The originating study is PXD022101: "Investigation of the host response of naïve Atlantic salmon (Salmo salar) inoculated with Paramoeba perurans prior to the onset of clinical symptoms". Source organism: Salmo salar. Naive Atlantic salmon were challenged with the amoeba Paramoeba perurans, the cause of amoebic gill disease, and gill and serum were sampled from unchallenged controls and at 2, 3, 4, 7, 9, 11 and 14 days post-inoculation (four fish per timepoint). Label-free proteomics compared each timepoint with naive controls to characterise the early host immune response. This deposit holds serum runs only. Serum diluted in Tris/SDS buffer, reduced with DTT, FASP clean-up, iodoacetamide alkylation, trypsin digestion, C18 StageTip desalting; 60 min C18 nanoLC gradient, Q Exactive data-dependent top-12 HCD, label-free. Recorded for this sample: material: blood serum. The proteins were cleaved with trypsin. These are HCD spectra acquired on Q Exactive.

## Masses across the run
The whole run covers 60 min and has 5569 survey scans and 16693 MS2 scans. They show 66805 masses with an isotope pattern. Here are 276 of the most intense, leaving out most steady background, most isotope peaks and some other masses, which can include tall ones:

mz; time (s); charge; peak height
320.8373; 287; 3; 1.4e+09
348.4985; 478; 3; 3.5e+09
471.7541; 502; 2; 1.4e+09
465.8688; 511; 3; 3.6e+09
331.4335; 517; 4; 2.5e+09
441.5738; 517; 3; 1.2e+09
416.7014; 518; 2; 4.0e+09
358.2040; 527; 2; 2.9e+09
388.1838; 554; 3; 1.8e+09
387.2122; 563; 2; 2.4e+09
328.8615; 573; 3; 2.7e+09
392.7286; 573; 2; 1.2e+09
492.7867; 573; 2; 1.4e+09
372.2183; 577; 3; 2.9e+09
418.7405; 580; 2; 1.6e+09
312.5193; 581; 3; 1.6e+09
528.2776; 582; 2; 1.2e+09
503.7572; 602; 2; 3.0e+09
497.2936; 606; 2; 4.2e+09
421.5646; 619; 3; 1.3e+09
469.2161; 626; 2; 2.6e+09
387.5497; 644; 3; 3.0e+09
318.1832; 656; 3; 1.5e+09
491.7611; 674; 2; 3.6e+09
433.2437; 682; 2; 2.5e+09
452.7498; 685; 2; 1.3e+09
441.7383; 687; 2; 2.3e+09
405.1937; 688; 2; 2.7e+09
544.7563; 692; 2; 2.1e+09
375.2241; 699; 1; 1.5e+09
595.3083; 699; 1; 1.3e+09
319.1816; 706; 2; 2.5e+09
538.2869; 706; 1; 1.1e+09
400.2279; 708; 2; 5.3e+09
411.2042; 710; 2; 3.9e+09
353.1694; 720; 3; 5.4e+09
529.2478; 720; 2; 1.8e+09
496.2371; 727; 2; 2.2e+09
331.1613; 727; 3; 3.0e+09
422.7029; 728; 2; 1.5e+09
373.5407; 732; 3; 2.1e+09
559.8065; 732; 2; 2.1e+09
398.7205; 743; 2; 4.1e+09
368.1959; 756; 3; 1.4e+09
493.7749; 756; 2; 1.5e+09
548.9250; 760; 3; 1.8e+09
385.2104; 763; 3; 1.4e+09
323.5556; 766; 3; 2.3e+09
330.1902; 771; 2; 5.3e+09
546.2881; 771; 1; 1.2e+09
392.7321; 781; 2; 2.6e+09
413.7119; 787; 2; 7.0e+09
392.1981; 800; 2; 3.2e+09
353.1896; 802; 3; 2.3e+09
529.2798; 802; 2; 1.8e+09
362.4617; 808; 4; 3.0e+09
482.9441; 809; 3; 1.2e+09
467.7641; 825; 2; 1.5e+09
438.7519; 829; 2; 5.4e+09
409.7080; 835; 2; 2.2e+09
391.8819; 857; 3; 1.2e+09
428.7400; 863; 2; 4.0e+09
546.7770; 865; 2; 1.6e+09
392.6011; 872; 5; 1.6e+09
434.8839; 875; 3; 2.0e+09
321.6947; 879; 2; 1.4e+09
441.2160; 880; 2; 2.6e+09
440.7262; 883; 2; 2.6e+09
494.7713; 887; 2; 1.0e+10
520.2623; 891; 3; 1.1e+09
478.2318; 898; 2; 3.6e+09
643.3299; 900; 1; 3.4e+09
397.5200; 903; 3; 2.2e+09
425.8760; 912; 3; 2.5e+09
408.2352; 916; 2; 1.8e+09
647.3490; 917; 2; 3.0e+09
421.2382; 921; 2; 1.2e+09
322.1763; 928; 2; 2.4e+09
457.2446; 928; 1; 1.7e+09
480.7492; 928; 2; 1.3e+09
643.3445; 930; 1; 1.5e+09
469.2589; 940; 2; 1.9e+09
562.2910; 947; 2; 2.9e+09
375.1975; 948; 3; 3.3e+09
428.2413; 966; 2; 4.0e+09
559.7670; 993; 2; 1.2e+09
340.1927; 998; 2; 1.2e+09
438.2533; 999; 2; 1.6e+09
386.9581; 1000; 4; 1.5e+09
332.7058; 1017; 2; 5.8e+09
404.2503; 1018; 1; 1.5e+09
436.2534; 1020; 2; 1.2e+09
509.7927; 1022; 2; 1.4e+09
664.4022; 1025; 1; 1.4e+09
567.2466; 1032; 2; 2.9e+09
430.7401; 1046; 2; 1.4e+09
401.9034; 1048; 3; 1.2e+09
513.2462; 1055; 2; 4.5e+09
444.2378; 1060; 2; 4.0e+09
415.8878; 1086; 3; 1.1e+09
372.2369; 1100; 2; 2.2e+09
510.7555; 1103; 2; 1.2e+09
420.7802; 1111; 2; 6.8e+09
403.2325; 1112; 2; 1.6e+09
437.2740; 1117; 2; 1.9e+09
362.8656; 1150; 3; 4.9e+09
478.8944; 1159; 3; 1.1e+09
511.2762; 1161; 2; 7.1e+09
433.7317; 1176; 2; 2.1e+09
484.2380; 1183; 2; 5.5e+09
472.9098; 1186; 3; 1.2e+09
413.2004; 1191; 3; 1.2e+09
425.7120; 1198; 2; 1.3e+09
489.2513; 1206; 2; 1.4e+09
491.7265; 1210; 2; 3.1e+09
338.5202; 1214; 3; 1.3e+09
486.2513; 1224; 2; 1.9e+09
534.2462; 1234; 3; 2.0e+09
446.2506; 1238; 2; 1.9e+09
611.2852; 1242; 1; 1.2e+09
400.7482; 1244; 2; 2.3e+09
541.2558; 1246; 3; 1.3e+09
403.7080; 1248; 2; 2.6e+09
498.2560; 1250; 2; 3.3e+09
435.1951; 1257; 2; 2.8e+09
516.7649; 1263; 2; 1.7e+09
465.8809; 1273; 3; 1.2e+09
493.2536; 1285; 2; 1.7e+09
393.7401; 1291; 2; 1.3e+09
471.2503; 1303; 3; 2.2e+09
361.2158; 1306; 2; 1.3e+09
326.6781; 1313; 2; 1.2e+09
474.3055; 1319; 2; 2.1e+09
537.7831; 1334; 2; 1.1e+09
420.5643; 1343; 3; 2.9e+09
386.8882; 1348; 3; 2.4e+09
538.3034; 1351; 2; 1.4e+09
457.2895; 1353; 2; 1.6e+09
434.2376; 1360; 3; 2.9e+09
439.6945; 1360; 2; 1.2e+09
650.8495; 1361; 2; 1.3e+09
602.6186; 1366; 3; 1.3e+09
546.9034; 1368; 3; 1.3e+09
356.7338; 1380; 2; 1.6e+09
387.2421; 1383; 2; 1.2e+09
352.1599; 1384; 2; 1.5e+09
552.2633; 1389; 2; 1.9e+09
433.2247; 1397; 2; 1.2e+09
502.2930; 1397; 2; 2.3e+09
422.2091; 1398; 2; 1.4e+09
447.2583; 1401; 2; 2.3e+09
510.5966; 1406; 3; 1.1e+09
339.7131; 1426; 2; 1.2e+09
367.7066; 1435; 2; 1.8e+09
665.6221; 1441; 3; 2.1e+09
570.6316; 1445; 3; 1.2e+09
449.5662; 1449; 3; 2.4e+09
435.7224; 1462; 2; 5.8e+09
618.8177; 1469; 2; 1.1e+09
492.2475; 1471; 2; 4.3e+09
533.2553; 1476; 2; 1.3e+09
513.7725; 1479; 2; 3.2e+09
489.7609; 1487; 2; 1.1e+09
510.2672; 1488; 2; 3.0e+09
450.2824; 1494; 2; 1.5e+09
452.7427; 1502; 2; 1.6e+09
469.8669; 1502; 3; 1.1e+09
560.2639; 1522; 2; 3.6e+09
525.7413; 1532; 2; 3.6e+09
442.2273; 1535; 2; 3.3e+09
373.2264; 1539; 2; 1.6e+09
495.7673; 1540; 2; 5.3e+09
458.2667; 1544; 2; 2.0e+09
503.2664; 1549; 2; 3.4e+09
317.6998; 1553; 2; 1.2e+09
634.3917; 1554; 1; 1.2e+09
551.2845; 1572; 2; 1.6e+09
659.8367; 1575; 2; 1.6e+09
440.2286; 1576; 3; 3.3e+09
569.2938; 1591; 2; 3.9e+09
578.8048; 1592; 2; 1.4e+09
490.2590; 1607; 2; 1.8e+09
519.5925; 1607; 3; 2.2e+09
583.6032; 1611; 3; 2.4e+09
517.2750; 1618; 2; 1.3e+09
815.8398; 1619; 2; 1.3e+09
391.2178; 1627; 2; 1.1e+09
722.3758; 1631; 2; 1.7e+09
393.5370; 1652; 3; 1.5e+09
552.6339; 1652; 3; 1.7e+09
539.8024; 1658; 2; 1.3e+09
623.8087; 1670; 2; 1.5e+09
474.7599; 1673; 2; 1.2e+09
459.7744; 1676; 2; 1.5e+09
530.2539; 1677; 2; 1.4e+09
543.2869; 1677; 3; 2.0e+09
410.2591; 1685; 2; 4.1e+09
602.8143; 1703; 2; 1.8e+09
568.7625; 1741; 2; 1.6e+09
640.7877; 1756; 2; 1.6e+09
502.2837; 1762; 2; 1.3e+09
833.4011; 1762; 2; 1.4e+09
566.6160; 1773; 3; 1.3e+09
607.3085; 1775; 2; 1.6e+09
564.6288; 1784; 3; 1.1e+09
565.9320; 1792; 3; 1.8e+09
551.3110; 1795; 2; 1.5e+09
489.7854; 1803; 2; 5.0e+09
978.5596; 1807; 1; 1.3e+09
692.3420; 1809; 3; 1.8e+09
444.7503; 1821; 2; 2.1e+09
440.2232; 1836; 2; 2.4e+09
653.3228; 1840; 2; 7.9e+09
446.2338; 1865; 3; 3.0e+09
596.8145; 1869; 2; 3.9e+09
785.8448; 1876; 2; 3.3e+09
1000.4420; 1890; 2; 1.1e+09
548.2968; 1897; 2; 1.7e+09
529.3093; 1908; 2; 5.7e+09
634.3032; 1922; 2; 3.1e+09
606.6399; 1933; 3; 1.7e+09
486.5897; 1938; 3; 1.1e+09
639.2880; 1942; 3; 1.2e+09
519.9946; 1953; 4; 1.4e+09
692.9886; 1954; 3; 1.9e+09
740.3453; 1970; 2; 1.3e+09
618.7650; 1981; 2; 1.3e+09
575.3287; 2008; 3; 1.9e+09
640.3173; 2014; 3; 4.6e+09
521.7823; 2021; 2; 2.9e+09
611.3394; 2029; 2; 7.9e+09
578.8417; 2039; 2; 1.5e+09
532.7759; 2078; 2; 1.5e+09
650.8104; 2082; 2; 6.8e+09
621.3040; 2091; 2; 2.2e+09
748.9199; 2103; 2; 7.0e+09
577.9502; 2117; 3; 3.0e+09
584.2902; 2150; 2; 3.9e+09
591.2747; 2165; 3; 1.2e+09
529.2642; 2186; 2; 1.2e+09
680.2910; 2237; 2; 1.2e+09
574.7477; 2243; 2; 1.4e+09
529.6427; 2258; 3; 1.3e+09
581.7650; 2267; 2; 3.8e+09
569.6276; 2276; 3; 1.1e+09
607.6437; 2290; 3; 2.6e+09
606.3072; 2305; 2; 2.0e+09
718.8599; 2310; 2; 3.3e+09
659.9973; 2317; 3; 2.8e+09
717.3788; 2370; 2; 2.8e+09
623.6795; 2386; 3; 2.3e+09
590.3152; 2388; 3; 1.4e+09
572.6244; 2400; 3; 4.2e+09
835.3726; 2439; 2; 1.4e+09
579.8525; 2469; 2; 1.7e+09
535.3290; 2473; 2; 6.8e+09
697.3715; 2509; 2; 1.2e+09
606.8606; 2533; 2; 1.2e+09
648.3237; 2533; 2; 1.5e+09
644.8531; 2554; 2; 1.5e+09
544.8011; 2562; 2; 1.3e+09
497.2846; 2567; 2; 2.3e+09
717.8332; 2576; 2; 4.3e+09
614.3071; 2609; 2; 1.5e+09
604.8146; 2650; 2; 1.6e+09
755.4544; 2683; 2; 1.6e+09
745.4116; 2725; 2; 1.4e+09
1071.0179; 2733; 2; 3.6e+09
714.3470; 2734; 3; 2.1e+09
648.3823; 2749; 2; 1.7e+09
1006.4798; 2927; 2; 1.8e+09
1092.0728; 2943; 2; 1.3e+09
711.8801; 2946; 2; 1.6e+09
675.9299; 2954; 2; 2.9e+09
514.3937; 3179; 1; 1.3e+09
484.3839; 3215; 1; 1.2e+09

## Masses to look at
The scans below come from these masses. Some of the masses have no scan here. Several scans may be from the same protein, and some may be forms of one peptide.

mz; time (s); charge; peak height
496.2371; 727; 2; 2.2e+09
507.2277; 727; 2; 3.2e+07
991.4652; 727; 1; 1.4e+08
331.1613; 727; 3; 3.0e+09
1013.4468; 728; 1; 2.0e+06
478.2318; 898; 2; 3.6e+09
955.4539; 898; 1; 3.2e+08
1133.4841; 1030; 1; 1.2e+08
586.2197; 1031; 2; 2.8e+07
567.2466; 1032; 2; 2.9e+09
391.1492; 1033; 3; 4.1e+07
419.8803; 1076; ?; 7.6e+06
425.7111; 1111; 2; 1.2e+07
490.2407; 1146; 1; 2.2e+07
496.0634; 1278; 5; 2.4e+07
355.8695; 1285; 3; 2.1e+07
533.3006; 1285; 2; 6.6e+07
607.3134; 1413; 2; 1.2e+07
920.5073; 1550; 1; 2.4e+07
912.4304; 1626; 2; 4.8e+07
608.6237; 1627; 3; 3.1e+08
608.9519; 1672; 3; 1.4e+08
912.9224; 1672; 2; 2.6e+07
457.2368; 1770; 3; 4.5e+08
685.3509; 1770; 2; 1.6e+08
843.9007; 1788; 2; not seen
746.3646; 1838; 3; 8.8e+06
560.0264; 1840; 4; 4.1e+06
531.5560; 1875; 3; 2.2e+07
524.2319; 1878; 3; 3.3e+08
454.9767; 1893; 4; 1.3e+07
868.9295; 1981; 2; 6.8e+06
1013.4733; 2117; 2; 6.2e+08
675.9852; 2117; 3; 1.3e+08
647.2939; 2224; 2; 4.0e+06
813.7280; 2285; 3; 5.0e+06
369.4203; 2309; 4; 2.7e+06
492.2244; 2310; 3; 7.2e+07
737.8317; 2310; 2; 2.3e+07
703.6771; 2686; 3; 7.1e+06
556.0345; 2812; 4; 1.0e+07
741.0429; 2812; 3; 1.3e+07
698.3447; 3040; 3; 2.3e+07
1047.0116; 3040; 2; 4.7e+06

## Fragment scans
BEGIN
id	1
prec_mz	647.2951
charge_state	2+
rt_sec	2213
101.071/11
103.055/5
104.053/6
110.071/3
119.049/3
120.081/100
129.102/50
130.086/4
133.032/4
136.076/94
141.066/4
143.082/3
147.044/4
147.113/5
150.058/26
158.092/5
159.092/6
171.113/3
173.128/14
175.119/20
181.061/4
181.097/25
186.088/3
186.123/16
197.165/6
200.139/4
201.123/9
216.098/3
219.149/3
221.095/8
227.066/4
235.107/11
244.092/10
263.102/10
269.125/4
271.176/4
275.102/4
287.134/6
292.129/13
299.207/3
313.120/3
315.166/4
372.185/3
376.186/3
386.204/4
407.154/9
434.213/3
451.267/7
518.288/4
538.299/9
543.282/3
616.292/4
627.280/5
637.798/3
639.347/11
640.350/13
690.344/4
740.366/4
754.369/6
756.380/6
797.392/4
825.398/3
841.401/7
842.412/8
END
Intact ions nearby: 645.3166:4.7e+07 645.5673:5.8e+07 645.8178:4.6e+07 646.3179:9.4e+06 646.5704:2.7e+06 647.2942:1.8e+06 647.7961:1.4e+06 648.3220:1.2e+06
Possible peptides: {"YQDFLGKEYM": 0.75, "other": 0.25}
Peak annotations: 120.081: imm F; 136.076: imm Y; 150.058: y1+; 186.123: internal GK; 292.129: b2+; 101.071: imm Q; 235.107: internal DF-CO; 244.092: internal QD; 263.102: internal DF; 407.154: b3+; 104.053: imm M; 627.280: y5+; 275.102: b2-NH3+; 315.166: internal GKE; 740.366: y6+; 313.120: y2+; 171.113: internal LG; 376.186: internal DFL; 216.098: internal QD-CO; 299.207: internal LGK

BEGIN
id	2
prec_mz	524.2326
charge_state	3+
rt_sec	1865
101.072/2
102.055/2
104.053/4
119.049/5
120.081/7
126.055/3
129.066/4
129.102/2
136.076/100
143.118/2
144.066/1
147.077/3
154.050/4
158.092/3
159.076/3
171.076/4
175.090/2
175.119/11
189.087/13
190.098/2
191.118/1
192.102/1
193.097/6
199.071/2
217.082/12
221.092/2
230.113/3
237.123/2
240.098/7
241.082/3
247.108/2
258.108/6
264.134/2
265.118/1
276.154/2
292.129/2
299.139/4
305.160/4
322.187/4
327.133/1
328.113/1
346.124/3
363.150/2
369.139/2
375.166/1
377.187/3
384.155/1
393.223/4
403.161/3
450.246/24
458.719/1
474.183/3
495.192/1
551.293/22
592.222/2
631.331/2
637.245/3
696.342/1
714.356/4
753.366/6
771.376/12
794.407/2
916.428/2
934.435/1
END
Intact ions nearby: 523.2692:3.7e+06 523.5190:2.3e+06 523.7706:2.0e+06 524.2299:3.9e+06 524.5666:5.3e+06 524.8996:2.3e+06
Possible peptides: {"SEEQYYGYTGAFR": 0.99}
Peak annotations: 136.076: imm Y; 450.246: y4+; 551.293: y5+; 189.087: a2+; 771.376: y7+; 217.082: b2+; 175.119: y1+; 120.081: imm F; 240.098: internal EQ-H2O; 258.108: internal EQ; 193.097: internal YG-CO; 753.366: y7-H2O+; 129.066: internal GA; 305.160: y2-NH3+; 299.139: internal YY-CO; 393.223: y3+; 714.356: y6+; 322.187: y2+; 346.124: b3+; 158.092: y1-NH3+; 637.245: b5+; 474.183: b4+; 230.113: internal TGA; 159.076: internal TG; 377.187: y7-H2O++; 247.108: internal YT-H2O; 916.428: y8-H2O+; 199.071: b2-H2O+; 101.072: imm Q; 221.092: internal YG; 102.055: imm E; 276.154: y5++; 292.129: internal QY; 264.134: internal QY-CO; 237.123: internal YT-CO; 696.342: y6-H2O+; 327.133: internal YY; 265.118: internal YT; 328.113: b3-H2O+; 458.719: y8-H2O++; 934.435: y8+; 384.155: internal YYG

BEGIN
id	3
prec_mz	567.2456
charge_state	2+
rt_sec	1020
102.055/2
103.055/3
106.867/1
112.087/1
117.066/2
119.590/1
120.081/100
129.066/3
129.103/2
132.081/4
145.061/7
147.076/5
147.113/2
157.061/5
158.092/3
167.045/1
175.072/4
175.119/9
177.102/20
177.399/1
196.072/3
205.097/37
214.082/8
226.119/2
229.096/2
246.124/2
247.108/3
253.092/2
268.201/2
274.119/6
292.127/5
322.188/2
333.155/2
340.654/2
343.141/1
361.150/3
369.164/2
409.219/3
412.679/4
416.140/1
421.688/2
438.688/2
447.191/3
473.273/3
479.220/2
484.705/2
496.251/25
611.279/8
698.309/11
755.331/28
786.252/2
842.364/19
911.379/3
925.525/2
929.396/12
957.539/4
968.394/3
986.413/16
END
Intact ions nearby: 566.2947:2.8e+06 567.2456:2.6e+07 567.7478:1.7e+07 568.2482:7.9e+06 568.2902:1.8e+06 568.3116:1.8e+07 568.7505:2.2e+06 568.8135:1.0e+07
Possible peptides: {"FGSSGSDSSFR": 0.99}
Peak annotations: 120.081: imm F; 205.097: b2+; 755.331: y7+; 496.251: y4+; 177.102: a2+; 842.364: y8+; 986.413: y10+; 929.396: y9+; 698.309: y6+; 175.119: y1+; 611.279: y5+; 145.061: internal GS; 274.119: b3-H2O+; 292.127: b3+; 157.061: internal SS-H2O; 147.076: internal SS-CO; 412.679: y8-H2O++; 175.072: internal SS; 409.219: y3+; 911.379: y9-H2O+; 158.092: y1-NH3+; 361.150: b4-H2O+; 484.705: y10-H2O++; 322.188: y2+; 369.164: y7-H2O++; 479.220: y4-NH3+; 340.654: y6-H2O++; 421.688: y8++; 117.066: internal GS-CO; 112.087: imm R-NH3

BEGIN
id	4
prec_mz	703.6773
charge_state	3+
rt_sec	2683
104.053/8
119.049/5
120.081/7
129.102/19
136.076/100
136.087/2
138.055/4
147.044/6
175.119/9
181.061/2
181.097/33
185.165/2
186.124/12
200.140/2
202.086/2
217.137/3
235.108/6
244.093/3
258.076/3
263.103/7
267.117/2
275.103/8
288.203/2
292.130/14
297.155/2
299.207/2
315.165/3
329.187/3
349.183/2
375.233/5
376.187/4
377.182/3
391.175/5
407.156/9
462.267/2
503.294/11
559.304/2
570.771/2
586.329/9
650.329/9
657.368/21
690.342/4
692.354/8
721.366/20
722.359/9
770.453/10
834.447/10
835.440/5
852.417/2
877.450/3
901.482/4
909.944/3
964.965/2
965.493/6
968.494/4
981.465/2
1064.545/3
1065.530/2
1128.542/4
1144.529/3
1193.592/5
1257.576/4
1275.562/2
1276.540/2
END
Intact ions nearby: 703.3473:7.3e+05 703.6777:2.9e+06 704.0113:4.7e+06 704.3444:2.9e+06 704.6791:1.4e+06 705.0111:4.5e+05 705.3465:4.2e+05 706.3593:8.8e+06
Possible peptides: {"YQDFLGKEYMIAM[+15.9949]QSLR": 0.99}
Peak annotations: 136.076: imm Y; 657.368: y6-CH4SO+; 721.366: y6+; 292.130: b2+; 186.124: internal GK; 503.294: y4+; 770.453: y7-CH4SO+; 834.447: y7+; 175.119: y1+; 586.329: y5-CH4SO+; 650.329: y5+; 407.156: b3+; 275.103: b2-NH3+; 104.053: imm M; 263.103: internal DF; 120.081: imm F; 965.493: y8+; 235.108: internal DF-CO; 1193.592: y10-CH4SO+; 375.233: y3+; 376.187: internal DFL; 1128.542: y9+; 1257.576: y10+; 244.093: internal QD; 315.165: internal GKE; 1144.529: b9+; 288.203: y2+; 981.465: b8+; 299.207: internal LGK; 964.965: y16-NH3++; 852.417: b7+; 297.155: internal GKE-H2O; 1275.562: b10+

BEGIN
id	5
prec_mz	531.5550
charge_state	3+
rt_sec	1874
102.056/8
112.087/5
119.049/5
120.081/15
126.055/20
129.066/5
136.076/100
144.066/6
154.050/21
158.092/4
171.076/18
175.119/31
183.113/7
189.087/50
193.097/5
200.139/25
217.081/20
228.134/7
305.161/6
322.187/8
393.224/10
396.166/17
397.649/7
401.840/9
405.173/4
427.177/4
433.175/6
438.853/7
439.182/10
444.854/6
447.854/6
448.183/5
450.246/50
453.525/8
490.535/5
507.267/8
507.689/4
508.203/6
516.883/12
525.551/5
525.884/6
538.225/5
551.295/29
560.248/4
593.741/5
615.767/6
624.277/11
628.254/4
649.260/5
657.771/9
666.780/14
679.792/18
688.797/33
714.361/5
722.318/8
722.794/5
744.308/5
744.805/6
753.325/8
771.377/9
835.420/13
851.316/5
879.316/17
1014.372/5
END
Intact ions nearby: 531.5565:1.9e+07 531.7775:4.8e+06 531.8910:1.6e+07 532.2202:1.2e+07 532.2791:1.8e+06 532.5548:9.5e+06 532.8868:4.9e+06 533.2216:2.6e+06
Possible peptides: unassigned

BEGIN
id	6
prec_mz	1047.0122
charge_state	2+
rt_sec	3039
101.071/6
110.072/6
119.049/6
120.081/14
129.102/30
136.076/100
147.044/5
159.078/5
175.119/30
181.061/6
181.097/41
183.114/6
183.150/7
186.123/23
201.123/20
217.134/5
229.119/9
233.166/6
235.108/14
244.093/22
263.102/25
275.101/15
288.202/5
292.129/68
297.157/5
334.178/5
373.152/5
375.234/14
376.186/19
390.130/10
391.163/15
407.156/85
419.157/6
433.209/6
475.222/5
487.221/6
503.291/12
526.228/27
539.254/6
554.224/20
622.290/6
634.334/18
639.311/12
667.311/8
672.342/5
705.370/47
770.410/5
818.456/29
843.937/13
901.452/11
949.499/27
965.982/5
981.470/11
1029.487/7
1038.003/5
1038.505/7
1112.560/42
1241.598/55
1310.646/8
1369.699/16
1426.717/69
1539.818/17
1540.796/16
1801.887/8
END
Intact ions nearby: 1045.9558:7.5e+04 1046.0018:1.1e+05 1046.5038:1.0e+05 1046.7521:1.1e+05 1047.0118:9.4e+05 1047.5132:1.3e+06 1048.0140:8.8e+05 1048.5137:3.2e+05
Compared with scan 4, the neutral mass is about 16.00 Da lighter. Shared peaks include that scan's b2+, b3+, b8+, y1+, y2+, y3+ and y4+. Moved by the same mass: that scan's y5+ to 634.334, y6+ to 705.370, y7+ to 818.456, y8+ to 949.499, y9+ to 1112.560.
Possible peptides: {"YQDFLGKEYMIAMQSLR": 0.99}
Peak annotations: 136.076: imm Y; 407.156: b3+; 1426.717: y12+; 292.129: b2+; 1241.598: y10+; 705.370: y6+; 1112.560: y9+; 175.119: y1+; 818.456: y7+; 949.499: y8+; 526.228: a4+; 263.102: internal DF; 186.123: internal GK; 244.093: internal QD; 201.123: internal SL; 554.224: b4+; 376.186: internal DFL; 634.334: y5+; 1369.699: y11+; 275.101: b2-NH3+; 391.163: internal QDF; 120.081: imm F; 235.108: internal DF-CO; 375.234: y3+; 843.937: y14++; 639.311: a5+; 503.291: y4+; 901.452: y15++; 981.470: b8+; 390.130: b3-NH3+; 667.311: b5+; 1801.887: y15+; 1038.505: p-NH3++; 183.114: internal SL-H2O; 101.071: imm Q; 433.209: internal DFLG; 288.202: y2+; 770.410: y13++; 1038.003: p-H2O++

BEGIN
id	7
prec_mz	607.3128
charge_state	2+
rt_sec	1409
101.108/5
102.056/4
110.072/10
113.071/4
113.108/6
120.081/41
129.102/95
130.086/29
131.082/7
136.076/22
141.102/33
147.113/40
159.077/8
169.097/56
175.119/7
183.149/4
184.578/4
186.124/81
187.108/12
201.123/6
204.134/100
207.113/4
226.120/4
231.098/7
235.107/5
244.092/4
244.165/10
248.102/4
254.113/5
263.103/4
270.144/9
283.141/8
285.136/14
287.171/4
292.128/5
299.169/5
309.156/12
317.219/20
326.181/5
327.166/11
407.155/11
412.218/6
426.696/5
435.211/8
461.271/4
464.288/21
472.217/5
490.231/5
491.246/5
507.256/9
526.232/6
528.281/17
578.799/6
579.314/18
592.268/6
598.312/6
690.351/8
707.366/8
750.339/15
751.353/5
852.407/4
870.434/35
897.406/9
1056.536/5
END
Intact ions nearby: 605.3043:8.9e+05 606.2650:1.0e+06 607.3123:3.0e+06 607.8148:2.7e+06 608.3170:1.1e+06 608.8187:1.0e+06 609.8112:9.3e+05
Possible peptides: {"GTK[+57.0215]YQDFLGK": 0.75, "other": 0.25}
Peak annotations: 204.134: y2+; 129.102: y1-H2O+; 186.124: y2-H2O+; 120.081: imm F; 147.113: y1+; 870.434: y7+; 130.086: y1-NH3+; 136.076: imm Y; 464.288: y4+; 317.219: y3+; 579.314: y5+; 528.281: y8++; 750.339: b6+; 187.108: y2-NH3+; 309.156: b5-H2O++; 407.155: internal YQD; 327.166: b3-NH3+; 897.406: b7+; 507.256: b4+; 159.077: b2+; 707.366: y6+; 690.351: y6-NH3+; 131.082: a2+; 592.268: internal K[+57.0215]YQD; 578.799: y9++; 598.312: p-H2O++; 101.108: imm K; 235.107: internal DF-CO; 292.128: internal YQ; 490.231: b4-NH3+; 326.181: b3-H2O+; 244.092: internal QD; 287.171: internal TK[+57.0215]; 263.103: internal DF

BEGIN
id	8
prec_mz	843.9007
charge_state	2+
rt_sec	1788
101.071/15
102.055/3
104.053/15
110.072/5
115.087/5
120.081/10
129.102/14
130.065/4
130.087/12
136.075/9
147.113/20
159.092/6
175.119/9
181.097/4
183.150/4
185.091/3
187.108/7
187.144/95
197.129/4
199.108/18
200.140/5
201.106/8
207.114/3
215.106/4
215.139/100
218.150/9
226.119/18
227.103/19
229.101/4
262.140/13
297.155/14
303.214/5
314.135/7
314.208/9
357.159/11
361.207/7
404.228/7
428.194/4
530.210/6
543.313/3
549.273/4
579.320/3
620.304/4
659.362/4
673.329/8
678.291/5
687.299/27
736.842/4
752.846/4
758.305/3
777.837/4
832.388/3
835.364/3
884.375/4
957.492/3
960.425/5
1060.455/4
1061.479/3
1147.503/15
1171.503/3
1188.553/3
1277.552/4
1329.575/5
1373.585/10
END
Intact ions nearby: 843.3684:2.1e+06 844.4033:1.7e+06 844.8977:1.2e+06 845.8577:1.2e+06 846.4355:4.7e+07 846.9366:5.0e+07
Possible peptides: {"TIVPESTDGNGPDWAK": 0.99}
Peak annotations: 215.139: b2+; 187.144: a2+; 687.299: y13++; 147.113: y1+; 227.103: internal PE; 199.108: internal PE-CO; 1147.503: y11+; 129.102: y1-H2O+; 130.087: y1-NH3+; 1373.585: y13+; 314.208: b3+; 218.150: y2+; 673.329: y6+; 314.135: internal PES; 404.228: y3+; 530.210: internal PESTD; 159.092: imm W; 200.140: y2-H2O+; 678.291: y13-H2O++; 197.129: b2-H2O+; 736.842: y14++; 102.055: imm E

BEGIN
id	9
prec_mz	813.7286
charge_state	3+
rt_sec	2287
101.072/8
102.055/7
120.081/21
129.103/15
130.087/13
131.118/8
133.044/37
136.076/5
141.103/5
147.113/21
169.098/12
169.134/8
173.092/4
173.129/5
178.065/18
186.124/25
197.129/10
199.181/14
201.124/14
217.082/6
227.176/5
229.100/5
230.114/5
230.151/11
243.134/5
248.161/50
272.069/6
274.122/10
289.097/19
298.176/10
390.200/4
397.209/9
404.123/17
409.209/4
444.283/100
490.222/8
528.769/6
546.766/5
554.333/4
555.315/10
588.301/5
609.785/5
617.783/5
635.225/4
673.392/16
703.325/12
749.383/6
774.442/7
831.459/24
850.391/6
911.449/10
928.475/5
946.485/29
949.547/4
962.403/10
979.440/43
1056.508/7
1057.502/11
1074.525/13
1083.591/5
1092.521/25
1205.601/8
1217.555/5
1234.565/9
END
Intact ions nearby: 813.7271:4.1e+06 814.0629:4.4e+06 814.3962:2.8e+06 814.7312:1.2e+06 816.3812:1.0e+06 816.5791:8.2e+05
Possible peptides: {"DLK[+57.0215]SSDFELLC[+57.0215]QDGTTQPVTK": 0.65, "[+57.0215]-DLKSSDFELLC[+57.0215]QDGTTQPVTK": 0.05, "other": 0.30}
These differ only in where the modification sits.
Peak annotations (top candidate): 444.283: y4+; 248.161: y2+; 979.440: b8+; 133.044: imm C(cam); 946.485: y9+; 1092.521: b9+; 831.459: y8+; 120.081: imm F; 147.113: y1+; 289.097: internal C[+57.0215]Q; 404.123: internal C[+57.0215]QD; 673.392: y6+; 129.103: y1-H2O+; 201.124: a2+; 199.181: internal LL-CO; 130.087: y1-NH3+; 703.325: b6+; 1057.502: y10-NH3+; 230.151: y2-H2O+; 298.176: internal PVT; 197.129: internal PV; 555.315: y5-NH3+; 274.122: internal LC[+57.0215]; 962.403: b8-NH3+; 1234.565: y11+; 397.209: b3-NH3+; 169.134: internal PV-CO; 490.222: b8++; 1205.601: b10+; 101.072: imm Q; 774.442: y7+; 102.055: imm E; 850.391: b7+; 528.769: y10-H2O++; 230.114: internal TQ; 227.176: internal LL; 546.766: b9++; 1217.555: y11-NH3+; 243.134: internal EL; 928.475: y9-H2O+; 617.783: y11++; 588.301: b5+; 554.333: y5-H2O+; 390.200: internal FEL

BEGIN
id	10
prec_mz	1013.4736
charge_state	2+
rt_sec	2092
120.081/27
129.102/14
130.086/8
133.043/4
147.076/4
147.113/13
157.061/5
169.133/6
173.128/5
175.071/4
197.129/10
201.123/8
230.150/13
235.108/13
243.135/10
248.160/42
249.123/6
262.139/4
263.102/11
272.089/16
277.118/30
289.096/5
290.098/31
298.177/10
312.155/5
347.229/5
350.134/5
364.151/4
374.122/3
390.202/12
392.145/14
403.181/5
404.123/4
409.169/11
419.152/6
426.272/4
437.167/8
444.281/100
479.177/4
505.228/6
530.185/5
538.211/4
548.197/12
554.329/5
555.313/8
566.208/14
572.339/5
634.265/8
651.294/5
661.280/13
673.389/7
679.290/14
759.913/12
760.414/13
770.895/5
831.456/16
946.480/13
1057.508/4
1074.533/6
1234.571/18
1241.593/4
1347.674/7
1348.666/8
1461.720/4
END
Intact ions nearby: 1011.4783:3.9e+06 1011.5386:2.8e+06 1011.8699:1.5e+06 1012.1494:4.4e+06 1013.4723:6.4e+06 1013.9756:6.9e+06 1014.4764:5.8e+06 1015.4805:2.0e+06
Possible peptides: {"SSDFELLC[+57.0215]QDGTTQPVTK": 0.99}
Peak annotations: 444.281: y4+; 248.160: y2+; 290.098: b3+; 277.118: internal FE; 120.081: imm F; 1234.571: y11+; 831.456: y8+; 272.089: b3-H2O+; 566.208: b5+; 392.145: internal DFE; 679.290: b6+; 129.102: y1-H2O+; 235.108: internal DF-CO; 147.113: y1+; 230.150: y2-H2O+; 661.280: b6-H2O+; 946.480: y9+; 390.202: internal FEL; 548.197: b5-H2O+; 409.169: a4+; 263.102: internal DF; 197.129: internal PV; 298.177: internal PVT; 243.135: internal EL; 555.313: y5-NH3+; 130.086: y1-NH3+; 201.123: internal VT; 437.167: b4+; 673.389: y6+; 505.228: internal DFEL; 169.133: internal PV-CO; 419.152: b4-H2O+; 1074.533: y10+; 249.123: internal FE-CO; 157.061: b2-H2O+; 289.096: internal C[+57.0215]Q; 347.229: y3+; 572.339: y5+; 651.294: a6+; 554.329: y5-H2O+; 173.128: internal VT-CO; 350.134: internal SDF; 175.071: b2+; 1057.508: y10-NH3+; 479.177: internal SDFE; 426.272: y4-H2O+; 147.076: a2+; 404.123: internal C[+57.0215]QD; 538.211: a5+; 133.043: imm C(cam)

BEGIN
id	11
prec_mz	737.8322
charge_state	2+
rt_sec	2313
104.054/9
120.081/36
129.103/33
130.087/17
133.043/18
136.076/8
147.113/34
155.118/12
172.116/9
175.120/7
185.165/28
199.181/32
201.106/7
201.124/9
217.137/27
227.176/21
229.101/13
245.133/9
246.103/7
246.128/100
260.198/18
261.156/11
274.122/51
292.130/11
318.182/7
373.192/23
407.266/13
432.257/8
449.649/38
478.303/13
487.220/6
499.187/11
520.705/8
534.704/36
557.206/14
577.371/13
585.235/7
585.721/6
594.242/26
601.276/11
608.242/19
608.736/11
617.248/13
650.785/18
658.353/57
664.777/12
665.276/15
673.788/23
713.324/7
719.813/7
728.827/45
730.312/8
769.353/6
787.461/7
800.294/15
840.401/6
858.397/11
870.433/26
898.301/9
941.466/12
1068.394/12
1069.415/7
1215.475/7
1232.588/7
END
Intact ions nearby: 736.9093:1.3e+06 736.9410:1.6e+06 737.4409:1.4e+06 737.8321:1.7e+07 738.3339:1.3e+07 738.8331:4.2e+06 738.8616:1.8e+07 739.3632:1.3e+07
Possible peptides: {"C[+57.0215]LVEDAGDVAFIK + a calcium ion in place of two protons (+37.947 Da) (site open)": 0.90}
Peak annotations: 246.128: a2+; 274.122: b2+; 728.827: p-H2O++; 120.081: imm F; 147.113: y1+; 129.103: y1-H2O+; 373.192: b3+; 260.198: y2+; 133.043: a1+; 130.087: y1-NH3+; 577.371: y5+; 478.303: y4+; 407.266: y3+; 1068.394: b10+; 601.276: y11++; 858.397: y8+; 898.301: b8+; 713.324: y6-NH3+; 1215.475: b11+; 318.182: internal VAF; 487.220: y9++; 769.353: y7-H2O+; 840.401: y8-H2O+

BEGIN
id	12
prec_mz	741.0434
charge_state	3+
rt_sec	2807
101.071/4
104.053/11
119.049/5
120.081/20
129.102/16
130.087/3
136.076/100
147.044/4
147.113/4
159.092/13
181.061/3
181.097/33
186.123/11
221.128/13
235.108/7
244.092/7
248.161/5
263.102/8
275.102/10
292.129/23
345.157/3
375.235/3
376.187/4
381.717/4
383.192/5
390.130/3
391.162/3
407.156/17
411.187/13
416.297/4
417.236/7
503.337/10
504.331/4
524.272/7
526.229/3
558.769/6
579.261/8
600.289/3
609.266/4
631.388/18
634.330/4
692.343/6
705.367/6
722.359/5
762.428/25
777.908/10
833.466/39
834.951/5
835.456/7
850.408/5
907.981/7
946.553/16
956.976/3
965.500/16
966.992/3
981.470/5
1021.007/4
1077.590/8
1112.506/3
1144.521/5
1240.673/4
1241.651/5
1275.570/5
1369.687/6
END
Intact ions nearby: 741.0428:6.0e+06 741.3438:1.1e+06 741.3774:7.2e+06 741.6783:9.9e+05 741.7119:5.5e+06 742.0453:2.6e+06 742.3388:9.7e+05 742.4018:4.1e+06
Relative to scan 6, the neutral mass is about 128.10 Da heavier. The peaks in common include that scan's b2+, b3+ and b8+. Shifted by that mass: scan 6's y2+ to 416.297 (y3+ here), y4+ to 631.388 (y5+ here), y5+ to 762.428 (y6+ here), y6+ to 833.466 (y7+ here), y7+ to 946.553 (y8+ here).
Possible peptides: {"YQDFLGKEYMIAMQSLRK": 0.99}
Peak annotations: 136.076: imm Y; 833.466: y7+; 762.428: y6+; 292.129: b2+; 120.081: imm F; 631.388: y5+; 407.156: b3+; 129.102: y1-H2O+; 965.500: y16++; 946.553: y8+; 104.053: imm M; 186.123: internal GK; 777.908: y13++; 275.102: b2-NH3+; 263.102: internal DF; 1077.590: y9+; 235.108: internal DF-CO; 907.981: y15++; 417.236: y7++; 244.092: internal QD; 1369.687: y11+; 1275.570: b10+; 1144.521: b9+; 981.470: b8+; 101.071: imm Q; 381.717: y6++; 416.297: y3+; 1021.007: y17-NH3++; 147.113: y1+; 376.187: internal DFL; 130.087: y1-NH3+; 390.130: b3-NH3+; 391.162: internal QDF

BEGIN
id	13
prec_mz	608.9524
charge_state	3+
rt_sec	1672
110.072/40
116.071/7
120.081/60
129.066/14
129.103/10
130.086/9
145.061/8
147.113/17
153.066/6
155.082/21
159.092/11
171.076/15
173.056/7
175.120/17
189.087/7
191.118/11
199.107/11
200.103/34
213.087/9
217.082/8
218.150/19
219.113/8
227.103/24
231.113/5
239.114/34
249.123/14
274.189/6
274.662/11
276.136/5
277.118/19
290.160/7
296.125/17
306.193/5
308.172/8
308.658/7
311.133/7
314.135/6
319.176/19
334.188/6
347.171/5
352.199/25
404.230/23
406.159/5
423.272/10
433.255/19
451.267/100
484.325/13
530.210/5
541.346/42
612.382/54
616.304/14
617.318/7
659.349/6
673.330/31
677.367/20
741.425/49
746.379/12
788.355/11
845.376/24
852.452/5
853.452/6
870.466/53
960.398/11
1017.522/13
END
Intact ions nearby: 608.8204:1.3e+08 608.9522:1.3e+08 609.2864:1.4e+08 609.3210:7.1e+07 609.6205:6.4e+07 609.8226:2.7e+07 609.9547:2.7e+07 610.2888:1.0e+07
Relative to scan 8, the neutral mass is about 138.05 Da heavier. Recurring here: scan 8's y1+, y2+, y3+ and y6+.
Possible peptides: {"HTIVPESTDGN[+0.9840]GPDWAK": 0.99}
Peak annotations: 451.267: b4+; 110.072: imm H; 239.114: b2+; 673.330: y6+; 352.199: b3+; 845.376: y8+; 227.103: internal PE; 404.230: y3+; 155.082: internal GP; 677.367: b6+; 433.255: b4-H2O+; 218.150: y2+; 147.113: y1+; 296.125: internal PES-H2O; 171.076: internal ST-H2O; 616.304: y5+; 746.379: b7-H2O+; 159.092: imm W; 788.355: y7+; 960.398: y9+; 274.662: b5++; 199.107: internal PE-CO; 129.103: y1-H2O+; 423.272: a4+; 213.087: internal PD; 130.086: y1-NH3+; 145.061: internal DG-CO; 217.082: internal ES; 189.087: internal ST; 308.658: y5++; 173.056: internal DG; 334.188: b3-H2O+; 659.349: b6-H2O+; 314.135: internal PES; 530.210: internal PESTD

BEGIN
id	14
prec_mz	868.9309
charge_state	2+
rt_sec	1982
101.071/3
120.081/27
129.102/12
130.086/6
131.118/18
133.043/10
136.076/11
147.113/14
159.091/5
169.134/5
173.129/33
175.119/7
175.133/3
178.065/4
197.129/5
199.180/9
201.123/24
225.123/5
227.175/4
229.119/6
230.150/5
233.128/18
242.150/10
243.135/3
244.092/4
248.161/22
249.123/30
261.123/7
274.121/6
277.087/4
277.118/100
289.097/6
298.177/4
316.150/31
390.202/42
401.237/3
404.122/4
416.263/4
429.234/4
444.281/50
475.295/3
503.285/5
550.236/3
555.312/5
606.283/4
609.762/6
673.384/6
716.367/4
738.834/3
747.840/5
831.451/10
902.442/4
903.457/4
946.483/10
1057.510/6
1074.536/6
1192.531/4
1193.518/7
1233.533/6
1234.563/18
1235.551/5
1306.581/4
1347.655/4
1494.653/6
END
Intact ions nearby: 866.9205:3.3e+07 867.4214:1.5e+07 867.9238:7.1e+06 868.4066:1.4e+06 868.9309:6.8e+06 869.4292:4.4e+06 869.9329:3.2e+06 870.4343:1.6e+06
Compared with scan 10, this peptide measures about 289.09 Da lighter. The peaks in common include scan 10's y1+, y2+, y4+, y6+, y8+, y9+, y10+ and y11+. Moved by the same mass: scan 10's b5+ to 277.118 (b2+ here), b6+ to 390.202 (b3+ here).
Possible peptides: {"FELLC[+57.0215]QDGTTQPVTK": 0.99}
Peak annotations: 277.118: b2+; 444.281: y4+; 390.202: b3+; 173.129: internal VT-CO; 249.123: a2+; 120.081: imm F; 201.123: internal VT; 248.161: y2+; 1234.563: y11+; 147.113: y1+; 129.102: y1-H2O+; 831.451: y8+; 946.483: y9+; 133.043: imm C(cam); 199.180: internal LL-CO; 1057.510: y10-NH3+; 673.384: y6+; 1074.536: y10+; 130.086: y1-NH3+; 289.097: internal C[+57.0215]Q; 274.121: internal LC[+57.0215]; 169.134: internal PV-CO; 225.123: internal EL-H2O; 197.129: internal PV; 555.312: y5-NH3+; 503.285: b4+; 230.150: y2-H2O+; 227.175: internal LL; 244.092: internal QD; 298.177: internal PVT; 404.122: internal C[+57.0215]QD; 1347.655: y12+; 243.135: internal EL; 101.071: imm Q

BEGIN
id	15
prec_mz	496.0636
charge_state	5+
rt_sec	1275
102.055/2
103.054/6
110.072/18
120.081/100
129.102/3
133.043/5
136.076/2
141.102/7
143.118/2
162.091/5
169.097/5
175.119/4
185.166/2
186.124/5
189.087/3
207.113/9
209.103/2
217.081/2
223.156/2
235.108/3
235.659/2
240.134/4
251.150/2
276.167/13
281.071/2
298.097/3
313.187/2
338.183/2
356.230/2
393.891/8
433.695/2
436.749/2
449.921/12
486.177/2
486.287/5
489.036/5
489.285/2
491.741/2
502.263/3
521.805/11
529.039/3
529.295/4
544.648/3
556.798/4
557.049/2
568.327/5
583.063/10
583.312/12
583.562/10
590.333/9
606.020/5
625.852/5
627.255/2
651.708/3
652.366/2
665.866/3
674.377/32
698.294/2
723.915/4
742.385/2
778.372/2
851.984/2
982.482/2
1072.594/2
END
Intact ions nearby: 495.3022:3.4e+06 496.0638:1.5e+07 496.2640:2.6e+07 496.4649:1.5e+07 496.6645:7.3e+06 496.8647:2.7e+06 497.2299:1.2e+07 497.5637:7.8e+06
Possible peptides: {"FSEC[+57.0215]HLAK[+57.0215]VPAHAVITRPETR": 0.70, "FSEC[+57.0215]H[+57.0215]LAKVPAHAVITRPETR": 0.10, "other": 0.20}
These differ only in where the modification sits.
Peak annotations (top candidate): 120.081: imm F; 674.377: y12++; 110.072: imm H; 276.167: y2+; 449.921: y12+++; 521.805: y9++; 590.333: y10++; 207.113: a2+; 393.891: y10+++; 141.102: internal PA-CO; 568.327: y15+++; 133.043: imm C(cam); 625.852: y11++; 486.287: y8++; 169.097: internal PA; 606.020: y16+++; 175.119: y1+; 723.915: y13++; 502.263: y4+; 235.108: b2+; 189.087: internal SE-CO; 298.097: internal C[+57.0215]H; 544.648: y14+++; 651.708: y17+++; 665.866: y12-NH3++; 851.984: y15++; 223.156: internal HL-CO; 217.081: internal SE; 742.385: y6-NH3+; 251.150: internal HL; 436.749: y7++; 209.103: internal AH; 356.230: internal AK[+57.0215]V; 102.055: imm E

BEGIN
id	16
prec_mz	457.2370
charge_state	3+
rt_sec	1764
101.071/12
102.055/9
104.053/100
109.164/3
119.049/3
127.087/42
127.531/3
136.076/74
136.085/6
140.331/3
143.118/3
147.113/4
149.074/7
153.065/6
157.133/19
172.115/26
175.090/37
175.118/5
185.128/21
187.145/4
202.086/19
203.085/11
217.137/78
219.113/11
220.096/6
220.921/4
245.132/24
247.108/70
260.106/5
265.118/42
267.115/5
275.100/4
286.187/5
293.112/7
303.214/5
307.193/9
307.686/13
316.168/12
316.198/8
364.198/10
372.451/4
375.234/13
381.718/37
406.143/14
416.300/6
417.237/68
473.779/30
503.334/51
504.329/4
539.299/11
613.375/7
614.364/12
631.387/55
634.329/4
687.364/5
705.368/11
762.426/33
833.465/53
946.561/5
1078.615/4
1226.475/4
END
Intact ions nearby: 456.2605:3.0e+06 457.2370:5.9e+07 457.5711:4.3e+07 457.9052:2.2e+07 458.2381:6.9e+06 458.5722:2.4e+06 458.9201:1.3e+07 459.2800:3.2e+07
Compared with scan 12, the neutral mass is about 851.42 Da lighter. Recurring here: scan 12's y1+, y3+, y5+, y6+, y6++, y7+ and y7++.
Possible peptides: {"EYMIAMQSLRK": 0.99}
Peak annotations: 104.053: imm M; 217.137: internal MI-CO; 136.076: imm Y; 417.237: y7++; 631.387: y5+; 833.465: y7+; 503.334: y4+; 265.118: a2+; 381.718: y6++; 175.090: internal AM-CO; 762.426: y6+; 473.779: y8++; 245.132: internal MI; 185.128: internal IA; 157.133: internal IA-CO; 406.143: b3-H2O+; 307.686: y5-NH3++; 316.168: internal MIA; 101.071: imm Q; 614.364: y5-NH3+; 203.085: internal AM; 539.299: y9++; 102.055: a1+; 307.193: y5-H2O++; 316.198: y5++; 293.112: b2+; 613.375: y5-H2O+; 416.300: y3+; 286.187: y2-NH3+; 303.214: y2+; 260.106: internal MQ; 275.100: b2-H2O+; 147.113: y1+

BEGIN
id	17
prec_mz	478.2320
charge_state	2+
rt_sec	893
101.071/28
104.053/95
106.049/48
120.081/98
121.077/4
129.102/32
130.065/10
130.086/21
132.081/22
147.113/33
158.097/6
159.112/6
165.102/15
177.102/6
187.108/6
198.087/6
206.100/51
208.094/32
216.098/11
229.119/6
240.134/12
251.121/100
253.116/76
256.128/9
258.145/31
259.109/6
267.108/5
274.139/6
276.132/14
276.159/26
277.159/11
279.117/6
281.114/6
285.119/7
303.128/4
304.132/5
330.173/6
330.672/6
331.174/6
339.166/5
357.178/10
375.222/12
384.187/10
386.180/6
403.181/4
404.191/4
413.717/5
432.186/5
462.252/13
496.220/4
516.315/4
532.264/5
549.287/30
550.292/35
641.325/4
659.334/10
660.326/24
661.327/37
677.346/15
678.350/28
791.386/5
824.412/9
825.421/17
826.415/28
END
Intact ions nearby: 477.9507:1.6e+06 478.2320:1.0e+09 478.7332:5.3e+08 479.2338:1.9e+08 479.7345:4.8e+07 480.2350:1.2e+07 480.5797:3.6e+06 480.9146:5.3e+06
Possible peptides: {"MFQSSVEK": 0.99}
Peak annotations: 251.121: a2+; 120.081: imm F; 104.053: imm M; 147.113: y1+; 129.102: y1-H2O+; 258.145: y2-H2O+; 549.287: y5+; 101.071: imm Q; 276.159: y2+; 660.326: y6-NH3+; 130.086: y1-NH3+; 677.346: y6+; 276.132: internal FQ; 462.252: y4+; 375.222: y3+; 216.098: internal QS; 659.334: y6-H2O+; 256.128: internal SSV-H2O; 824.412: y7+; 285.119: internal QSS-H2O; 229.119: internal VE; 198.087: internal QS-H2O; 274.139: internal SSV; 159.112: internal SV-CO; 279.117: b2+; 330.173: y6-H2O++; 187.108: internal SV; 532.264: y5-NH3+; 403.181: internal SSVE; 303.128: internal QSS; 404.191: y7-NH3++

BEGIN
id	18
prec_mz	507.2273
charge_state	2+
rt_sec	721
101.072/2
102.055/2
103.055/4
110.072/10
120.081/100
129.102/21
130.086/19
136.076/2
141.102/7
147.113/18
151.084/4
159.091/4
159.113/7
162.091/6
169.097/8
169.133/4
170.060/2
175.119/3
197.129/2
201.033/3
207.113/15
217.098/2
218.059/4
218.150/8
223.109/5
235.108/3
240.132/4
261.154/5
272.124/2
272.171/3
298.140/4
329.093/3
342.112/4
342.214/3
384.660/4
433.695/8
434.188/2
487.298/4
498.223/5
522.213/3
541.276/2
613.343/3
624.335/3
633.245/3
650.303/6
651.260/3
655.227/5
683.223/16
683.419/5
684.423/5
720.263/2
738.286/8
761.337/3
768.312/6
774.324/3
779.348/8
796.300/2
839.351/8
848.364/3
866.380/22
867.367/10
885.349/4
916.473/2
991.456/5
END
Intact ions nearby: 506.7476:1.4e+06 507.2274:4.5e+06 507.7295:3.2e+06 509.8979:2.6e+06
Possible peptides: {"FSEC[+57.0215]HLAK and a sodium ion in place of a proton (+21.982 Da), position not fixed by the fragments": 0.90}
Peak annotations: 120.081: imm F; 866.380: y7+; 129.102: y1-H2O+; 130.086: y1-NH3+; 147.113: y1+; 683.223: b5+; 207.113: a2+; 110.072: imm H; 218.150: y2+; 433.695: y7++; 779.348: y6+; 768.312: a6+; 655.227: a5+; 498.223: p-H2O++; 342.112: b5++; 235.108: b2+; 761.337: y6-H2O+; 848.364: y7-H2O+; 796.300: b6+; 217.098: b2-H2O+

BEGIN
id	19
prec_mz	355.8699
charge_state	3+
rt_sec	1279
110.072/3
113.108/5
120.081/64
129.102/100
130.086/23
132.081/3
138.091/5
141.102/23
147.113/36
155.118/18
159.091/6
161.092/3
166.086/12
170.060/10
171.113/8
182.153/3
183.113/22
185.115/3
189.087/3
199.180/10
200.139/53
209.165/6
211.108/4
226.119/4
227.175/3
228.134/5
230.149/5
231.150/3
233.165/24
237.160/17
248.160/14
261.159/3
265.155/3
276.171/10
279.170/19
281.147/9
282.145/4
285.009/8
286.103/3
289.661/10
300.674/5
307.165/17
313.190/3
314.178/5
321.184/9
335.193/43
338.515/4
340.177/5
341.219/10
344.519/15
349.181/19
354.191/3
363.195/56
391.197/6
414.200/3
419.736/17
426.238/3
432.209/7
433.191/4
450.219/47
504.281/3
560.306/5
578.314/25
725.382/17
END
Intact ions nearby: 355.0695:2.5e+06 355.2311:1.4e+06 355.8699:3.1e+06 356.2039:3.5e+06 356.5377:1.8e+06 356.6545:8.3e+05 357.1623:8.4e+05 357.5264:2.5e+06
Possible peptides: {"NLLFKDSTK": 0.99}
Peak annotations: 129.102: y1-H2O+; 120.081: imm F; 363.195: y6++; 200.139: a2+; 450.219: y4+; 335.193: y3+; 147.113: y1+; 578.314: y5+; 233.165: internal LF-CO; 130.086: y1-NH3+; 725.382: y6+; 419.736: y7++; 248.160: y2+; 276.171: internal FK; 199.180: internal LL-CO; 289.661: y5++; 341.219: b3+; 281.147: y5-NH3++; 432.209: y4-H2O+; 391.197: internal FKD; 228.134: b2+; 560.306: y5-H2O+; 230.149: y2-H2O+; 433.191: y4-NH3+; 211.108: b2-NH3+; 354.191: y6-H2O++; 261.159: internal LF; 504.281: internal LFKD; 189.087: internal ST; 227.175: internal LL; 161.092: internal ST-CO

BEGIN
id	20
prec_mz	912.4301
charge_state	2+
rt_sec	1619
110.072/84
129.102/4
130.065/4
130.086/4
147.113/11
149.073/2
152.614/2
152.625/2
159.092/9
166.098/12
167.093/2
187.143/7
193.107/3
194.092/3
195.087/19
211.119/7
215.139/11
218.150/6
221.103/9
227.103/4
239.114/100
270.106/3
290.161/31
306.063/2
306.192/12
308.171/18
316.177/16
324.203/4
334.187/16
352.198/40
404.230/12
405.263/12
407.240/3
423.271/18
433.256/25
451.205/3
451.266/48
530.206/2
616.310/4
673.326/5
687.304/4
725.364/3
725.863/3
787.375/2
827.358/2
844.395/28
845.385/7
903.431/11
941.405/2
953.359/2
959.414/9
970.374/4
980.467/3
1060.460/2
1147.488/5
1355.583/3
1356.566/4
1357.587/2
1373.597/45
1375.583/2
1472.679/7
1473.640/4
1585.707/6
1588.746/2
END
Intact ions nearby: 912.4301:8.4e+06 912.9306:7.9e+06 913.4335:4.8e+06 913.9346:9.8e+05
Relative to scan 13, the neutral mass is about 0.99 Da lighter. Shared peaks include that scan's b2+, b3+, b4+, y1+, y2+, y3+, y5+ and y6+. Moved by the same mass: scan 13's y7+ to 787.375, y8+ to 844.395, y9+ to 959.414.
Possible peptides: {"HTIVPESTDGNGPDWAK": 0.99}
Peak annotations: 239.114: b2+; 110.072: imm H; 451.266: b4+; 1373.597: y13+; 352.198: b3+; 844.395: y8+; 433.256: b4-H2O+; 423.271: a4+; 334.187: b3-H2O+; 404.230: y3+; 903.431: p-H2O++; 215.139: internal TI; 147.113: y1+; 159.092: imm W; 221.103: b2-H2O+; 959.414: y9+; 211.119: a2+; 187.143: internal TI-CO; 1472.679: y14+; 218.150: y2+; 1147.488: y11+; 673.326: y6+; 129.102: y1-H2O+; 1356.566: y13-NH3+; 687.304: y13++; 130.086: y1-NH3+; 227.103: internal PE; 616.310: y5+; 324.203: a3+; 270.106: internal GPD; 1355.583: y13-H2O+; 980.467: b9+; 530.206: internal PESTD; 1060.460: y10+; 827.358: y8-NH3+; 941.405: y9-H2O+; 787.375: y7+

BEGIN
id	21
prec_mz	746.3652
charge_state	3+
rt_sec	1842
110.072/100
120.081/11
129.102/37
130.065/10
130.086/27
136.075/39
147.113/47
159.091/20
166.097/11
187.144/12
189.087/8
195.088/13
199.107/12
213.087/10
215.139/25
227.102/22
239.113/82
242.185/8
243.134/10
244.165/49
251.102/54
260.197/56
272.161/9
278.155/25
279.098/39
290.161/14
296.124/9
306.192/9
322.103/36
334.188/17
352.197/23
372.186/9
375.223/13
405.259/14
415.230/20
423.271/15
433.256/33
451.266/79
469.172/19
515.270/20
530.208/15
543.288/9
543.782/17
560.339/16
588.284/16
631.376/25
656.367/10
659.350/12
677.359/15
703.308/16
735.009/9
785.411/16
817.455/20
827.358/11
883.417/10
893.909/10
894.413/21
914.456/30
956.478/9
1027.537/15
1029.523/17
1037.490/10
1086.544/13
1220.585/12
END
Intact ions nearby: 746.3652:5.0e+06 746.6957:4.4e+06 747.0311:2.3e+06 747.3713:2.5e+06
Compared with scan 20, the neutral mass is about 413.23 Da heavier. Recurring here: scan 20's b2+, b3+, b4+ and y1+. Shifted by that mass, divided by the ion's charge: that scan's y2+ to 631.376 (y5+ here), y3+ to 817.455 (y6+ here), y13++ to 893.909 (y16++ here).
Possible peptides: {"HTIVPESTDGNGPDWAK[+57.0215]DLK": 0.90}
Peak annotations: 110.072: imm H; 239.113: b2+; 451.266: b4+; 260.197: y2+; 147.113: y1+; 129.102: y1-H2O+; 433.256: b4-H2O+; 130.086: y1-NH3+; 215.139: internal TI; 631.376: y5+; 352.197: b3+; 227.102: internal PE; 894.413: y16++ 13C; 817.455: y6+; 515.270: y8++; 159.091: imm W; 543.782: y9++; 334.188: b3-H2O+; 560.339: y4+; 677.359: b6+; 423.271: a4+; 530.208: internal PESTD; 375.223: y3+; 187.144: internal TI-CO; 199.107: internal PE-CO; 659.350: b6-H2O+; 213.087: internal PD; 893.909: y16++; 1037.490: b10+; 272.161: y4-NH3++; 372.186: internal AK[+57.0215]D; 189.087: internal ST; 242.185: y2-H2O+

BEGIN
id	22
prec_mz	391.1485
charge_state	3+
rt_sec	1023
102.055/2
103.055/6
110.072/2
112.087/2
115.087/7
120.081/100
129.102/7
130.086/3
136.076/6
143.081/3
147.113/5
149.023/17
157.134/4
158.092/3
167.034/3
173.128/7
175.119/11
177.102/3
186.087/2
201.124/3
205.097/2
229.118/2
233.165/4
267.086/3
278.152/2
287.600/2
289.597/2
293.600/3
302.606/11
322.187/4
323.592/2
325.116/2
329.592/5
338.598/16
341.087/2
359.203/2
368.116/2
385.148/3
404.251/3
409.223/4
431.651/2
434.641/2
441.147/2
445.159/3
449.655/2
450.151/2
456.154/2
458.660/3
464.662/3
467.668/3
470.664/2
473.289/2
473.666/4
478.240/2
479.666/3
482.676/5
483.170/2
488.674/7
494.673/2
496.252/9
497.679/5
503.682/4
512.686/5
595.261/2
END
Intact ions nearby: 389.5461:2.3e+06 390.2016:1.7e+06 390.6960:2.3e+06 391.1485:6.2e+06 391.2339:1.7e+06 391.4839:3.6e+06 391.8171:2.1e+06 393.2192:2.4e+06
Against scan 3, this peptide measures about 37.95 Da heavier. Recurring here: that scan's b2+, y1+, y2+, y3+ and y4+.
Possible peptides: {"FGSSGSDSSFR and a calcium ion in place of two protons (+37.947 Da), position not fixed by the fragments": 0.90}
Peak annotations: 120.081: imm F; 175.119: y1+; 496.252: y4+; 512.686: y10++; 503.682: y10-H2O++; 409.223: y3+; 322.187: y2+; 177.102: a2+; 158.092: y1-NH3+; 385.148: p-H2O+++; 112.087: imm R-NH3; 325.116: y5++; 431.651: y8-H2O++; 478.240: y4-H2O+; 205.097: b2+

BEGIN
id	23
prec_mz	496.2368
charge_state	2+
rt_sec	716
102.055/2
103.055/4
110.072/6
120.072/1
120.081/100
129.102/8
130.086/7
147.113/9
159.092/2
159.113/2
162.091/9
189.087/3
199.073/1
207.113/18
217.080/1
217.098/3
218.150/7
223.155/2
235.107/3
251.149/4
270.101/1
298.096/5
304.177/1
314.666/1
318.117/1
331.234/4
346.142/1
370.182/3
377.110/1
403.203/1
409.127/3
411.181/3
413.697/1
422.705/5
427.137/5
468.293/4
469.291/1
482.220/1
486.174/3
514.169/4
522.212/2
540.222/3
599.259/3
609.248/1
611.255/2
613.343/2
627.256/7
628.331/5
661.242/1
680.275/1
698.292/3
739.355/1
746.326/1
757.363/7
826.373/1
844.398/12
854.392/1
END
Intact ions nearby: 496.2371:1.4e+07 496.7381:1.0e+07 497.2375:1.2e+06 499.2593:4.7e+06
Compared with scan 18, this peptide measures about 21.98 Da lighter. Shared peaks include that scan's b2+, y1+ and y2+. Shifted by that mass, divided by the ion's charge: that scan's b5+ to 661.242, y6+ to 757.363, y7+ to 844.398, y7++ to 422.705.
Possible peptides: {"FSEC[+57.0215]HLAK": 0.99}
Peak annotations: 120.081: imm F; 207.113: a2+; 844.398: y7+; 147.113: y1+; 129.102: y1-H2O+; 218.150: y2+; 757.363: y6+; 130.086: y1-NH3+; 110.072: imm H; 298.096: internal C[+57.0215]H; 422.705: y7++; 427.137: internal EC[+57.0215]H; 514.169: internal SEC[+57.0215]H; 251.149: internal HL; 468.293: y4+; 331.234: y3+; 411.181: internal C[+57.0215]HL; 235.107: b2+; 217.098: b2-H2O+; 370.182: y6-H2O++; 540.222: internal EC[+57.0215]HL; 409.127: internal EC[+57.0215]H-H2O; 189.087: internal SE-CO; 102.055: imm E; 223.155: internal HL-CO; 482.220: internal C[+57.0215]HLA; 217.080: internal SE; 199.073: internal SE-H2O; 413.697: y7-H2O++; 661.242: b5+; 346.142: b3-H2O+; 739.355: y6-H2O+; 270.101: internal C[+57.0215]H-CO; 314.666: y5++; 377.110: internal SEC[+57.0215]

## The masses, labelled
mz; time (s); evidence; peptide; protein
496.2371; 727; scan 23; FSEC[+57.0215]HLAK; tf1 (or a close relative)
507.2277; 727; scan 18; FSEC[+57.0215]HLAK + a sodium ion in place of a proton (+21.982 Da) (site open); tf1 (or a close relative)
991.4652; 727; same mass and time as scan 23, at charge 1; FSEC[+57.0215]HLAK; tf1 (or a close relative)
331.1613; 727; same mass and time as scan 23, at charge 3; FSEC[+57.0215]HLAK; tf1 (or a close relative)
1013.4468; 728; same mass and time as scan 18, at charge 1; FSEC[+57.0215]HLAK with a sodium ion in place of a proton (+21.982 Da) (unlocalised); tf1 (or a close relative)
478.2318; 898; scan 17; MFQSSVEK; tf1 (or a close relative)
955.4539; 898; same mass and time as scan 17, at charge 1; MFQSSVEK; tf1 (or a close relative)
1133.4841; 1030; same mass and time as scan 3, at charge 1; FGSSGSDSSFR; tf1 (or a close relative)
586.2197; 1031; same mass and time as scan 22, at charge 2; FGSSGSDSSFR with a calcium ion in place of two protons (+37.947 Da) (unlocalised); tf1 (or a close relative)
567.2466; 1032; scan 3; FGSSGSDSSFR; tf1 (or a close relative)
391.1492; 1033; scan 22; FGSSGSDSSFR plus a calcium ion in place of two protons (+37.947 Da), site not determined; tf1 (or a close relative)
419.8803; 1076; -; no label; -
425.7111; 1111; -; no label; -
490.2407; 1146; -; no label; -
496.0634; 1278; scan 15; FSEC[+57.0215]HLAK[+57.0215]VPAHAVITRPETR (site uncertain); tf1 (or a close relative)
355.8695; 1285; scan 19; NLLFKDSTK; tf1 (or a close relative)
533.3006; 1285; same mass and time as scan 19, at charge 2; NLLFKDSTK; tf1 (or a close relative)
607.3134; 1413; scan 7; GTK[+57.0215]YQDFLGK (uncertain); tf1 (or a close relative), if the peptide is right
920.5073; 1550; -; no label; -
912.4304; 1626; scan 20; HTIVPESTDGNGPDWAK; tf1 (or a close relative)
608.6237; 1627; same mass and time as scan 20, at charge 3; HTIVPESTDGNGPDWAK; tf1 (or a close relative)
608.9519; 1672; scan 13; HTIVPESTDGN[+0.9840]GPDWAK; tf1 (or a close relative)
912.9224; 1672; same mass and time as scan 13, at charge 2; HTIVPESTDGN[+0.9840]GPDWAK; tf1 (or a close relative)
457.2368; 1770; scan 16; EYMIAMQSLRK; tf1 (or a close relative)
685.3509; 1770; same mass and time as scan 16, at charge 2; EYMIAMQSLRK; tf1 (or a close relative)
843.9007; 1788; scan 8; TIVPESTDGNGPDWAK; tf1 (or a close relative)
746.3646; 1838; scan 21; HTIVPESTDGNGPDWAK[+57.0215]DLK; tf1 (or a close relative)
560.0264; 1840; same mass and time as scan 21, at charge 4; HTIVPESTDGNGPDWAK[+57.0215]DLK; tf1 (or a close relative)
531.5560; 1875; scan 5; no label; -
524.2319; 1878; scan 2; SEEQYYGYTGAFR; tf1 (or a close relative)
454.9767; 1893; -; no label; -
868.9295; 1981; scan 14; FELLC[+57.0215]QDGTTQPVTK; tf1 (or a close relative)
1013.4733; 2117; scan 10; SSDFELLC[+57.0215]QDGTTQPVTK; tf1 (or a close relative)
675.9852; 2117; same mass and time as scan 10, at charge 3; SSDFELLC[+57.0215]QDGTTQPVTK; tf1 (or a close relative)
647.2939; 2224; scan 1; YQDFLGKEYM (uncertain); tf1 (or a close relative), if the peptide is right
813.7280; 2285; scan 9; DLK[+57.0215]SSDFELLC[+57.0215]QDGTTQPVTK (uncertain); tf1 (or a close relative), if the peptide is right
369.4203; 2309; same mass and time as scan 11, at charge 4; C[+57.0215]LVEDAGDVAFIK and a calcium ion in place of two protons (+37.947 Da), position not fixed by the fragments; tf1 (or a close relative)
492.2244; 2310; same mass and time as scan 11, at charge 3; C[+57.0215]LVEDAGDVAFIK with a calcium ion in place of two protons (+37.947 Da); the site is not settled; tf1 (or a close relative)
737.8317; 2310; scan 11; C[+57.0215]LVEDAGDVAFIK with a calcium ion in place of two protons (+37.947 Da); the site is not settled; tf1 (or a close relative)
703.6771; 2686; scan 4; YQDFLGKEYMIAM[+15.9949]QSLR; tf1 (or a close relative)
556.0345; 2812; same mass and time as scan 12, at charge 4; YQDFLGKEYMIAMQSLRK; tf1 (or a close relative)
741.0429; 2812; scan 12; YQDFLGKEYMIAMQSLRK; tf1 (or a close relative)
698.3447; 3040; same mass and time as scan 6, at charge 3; YQDFLGKEYMIAMQSLR; tf1 (or a close relative)
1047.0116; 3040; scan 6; YQDFLGKEYMIAMQSLR; tf1 (or a close relative)

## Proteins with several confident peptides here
- Scans 2, 3, 4, 6, 8, 10, 11, 12, 13, 14, 15, 16, 17, 18, 19, 20, 21, 22 and 23: 15 peptides of Serotransferrin-1 (tf1, P80426). These scans cover residues 516-600, 614-641 and 652-669 of its 690 residues. Each could also come from a close relative. Scans 1, 7 and 9 may belong here too.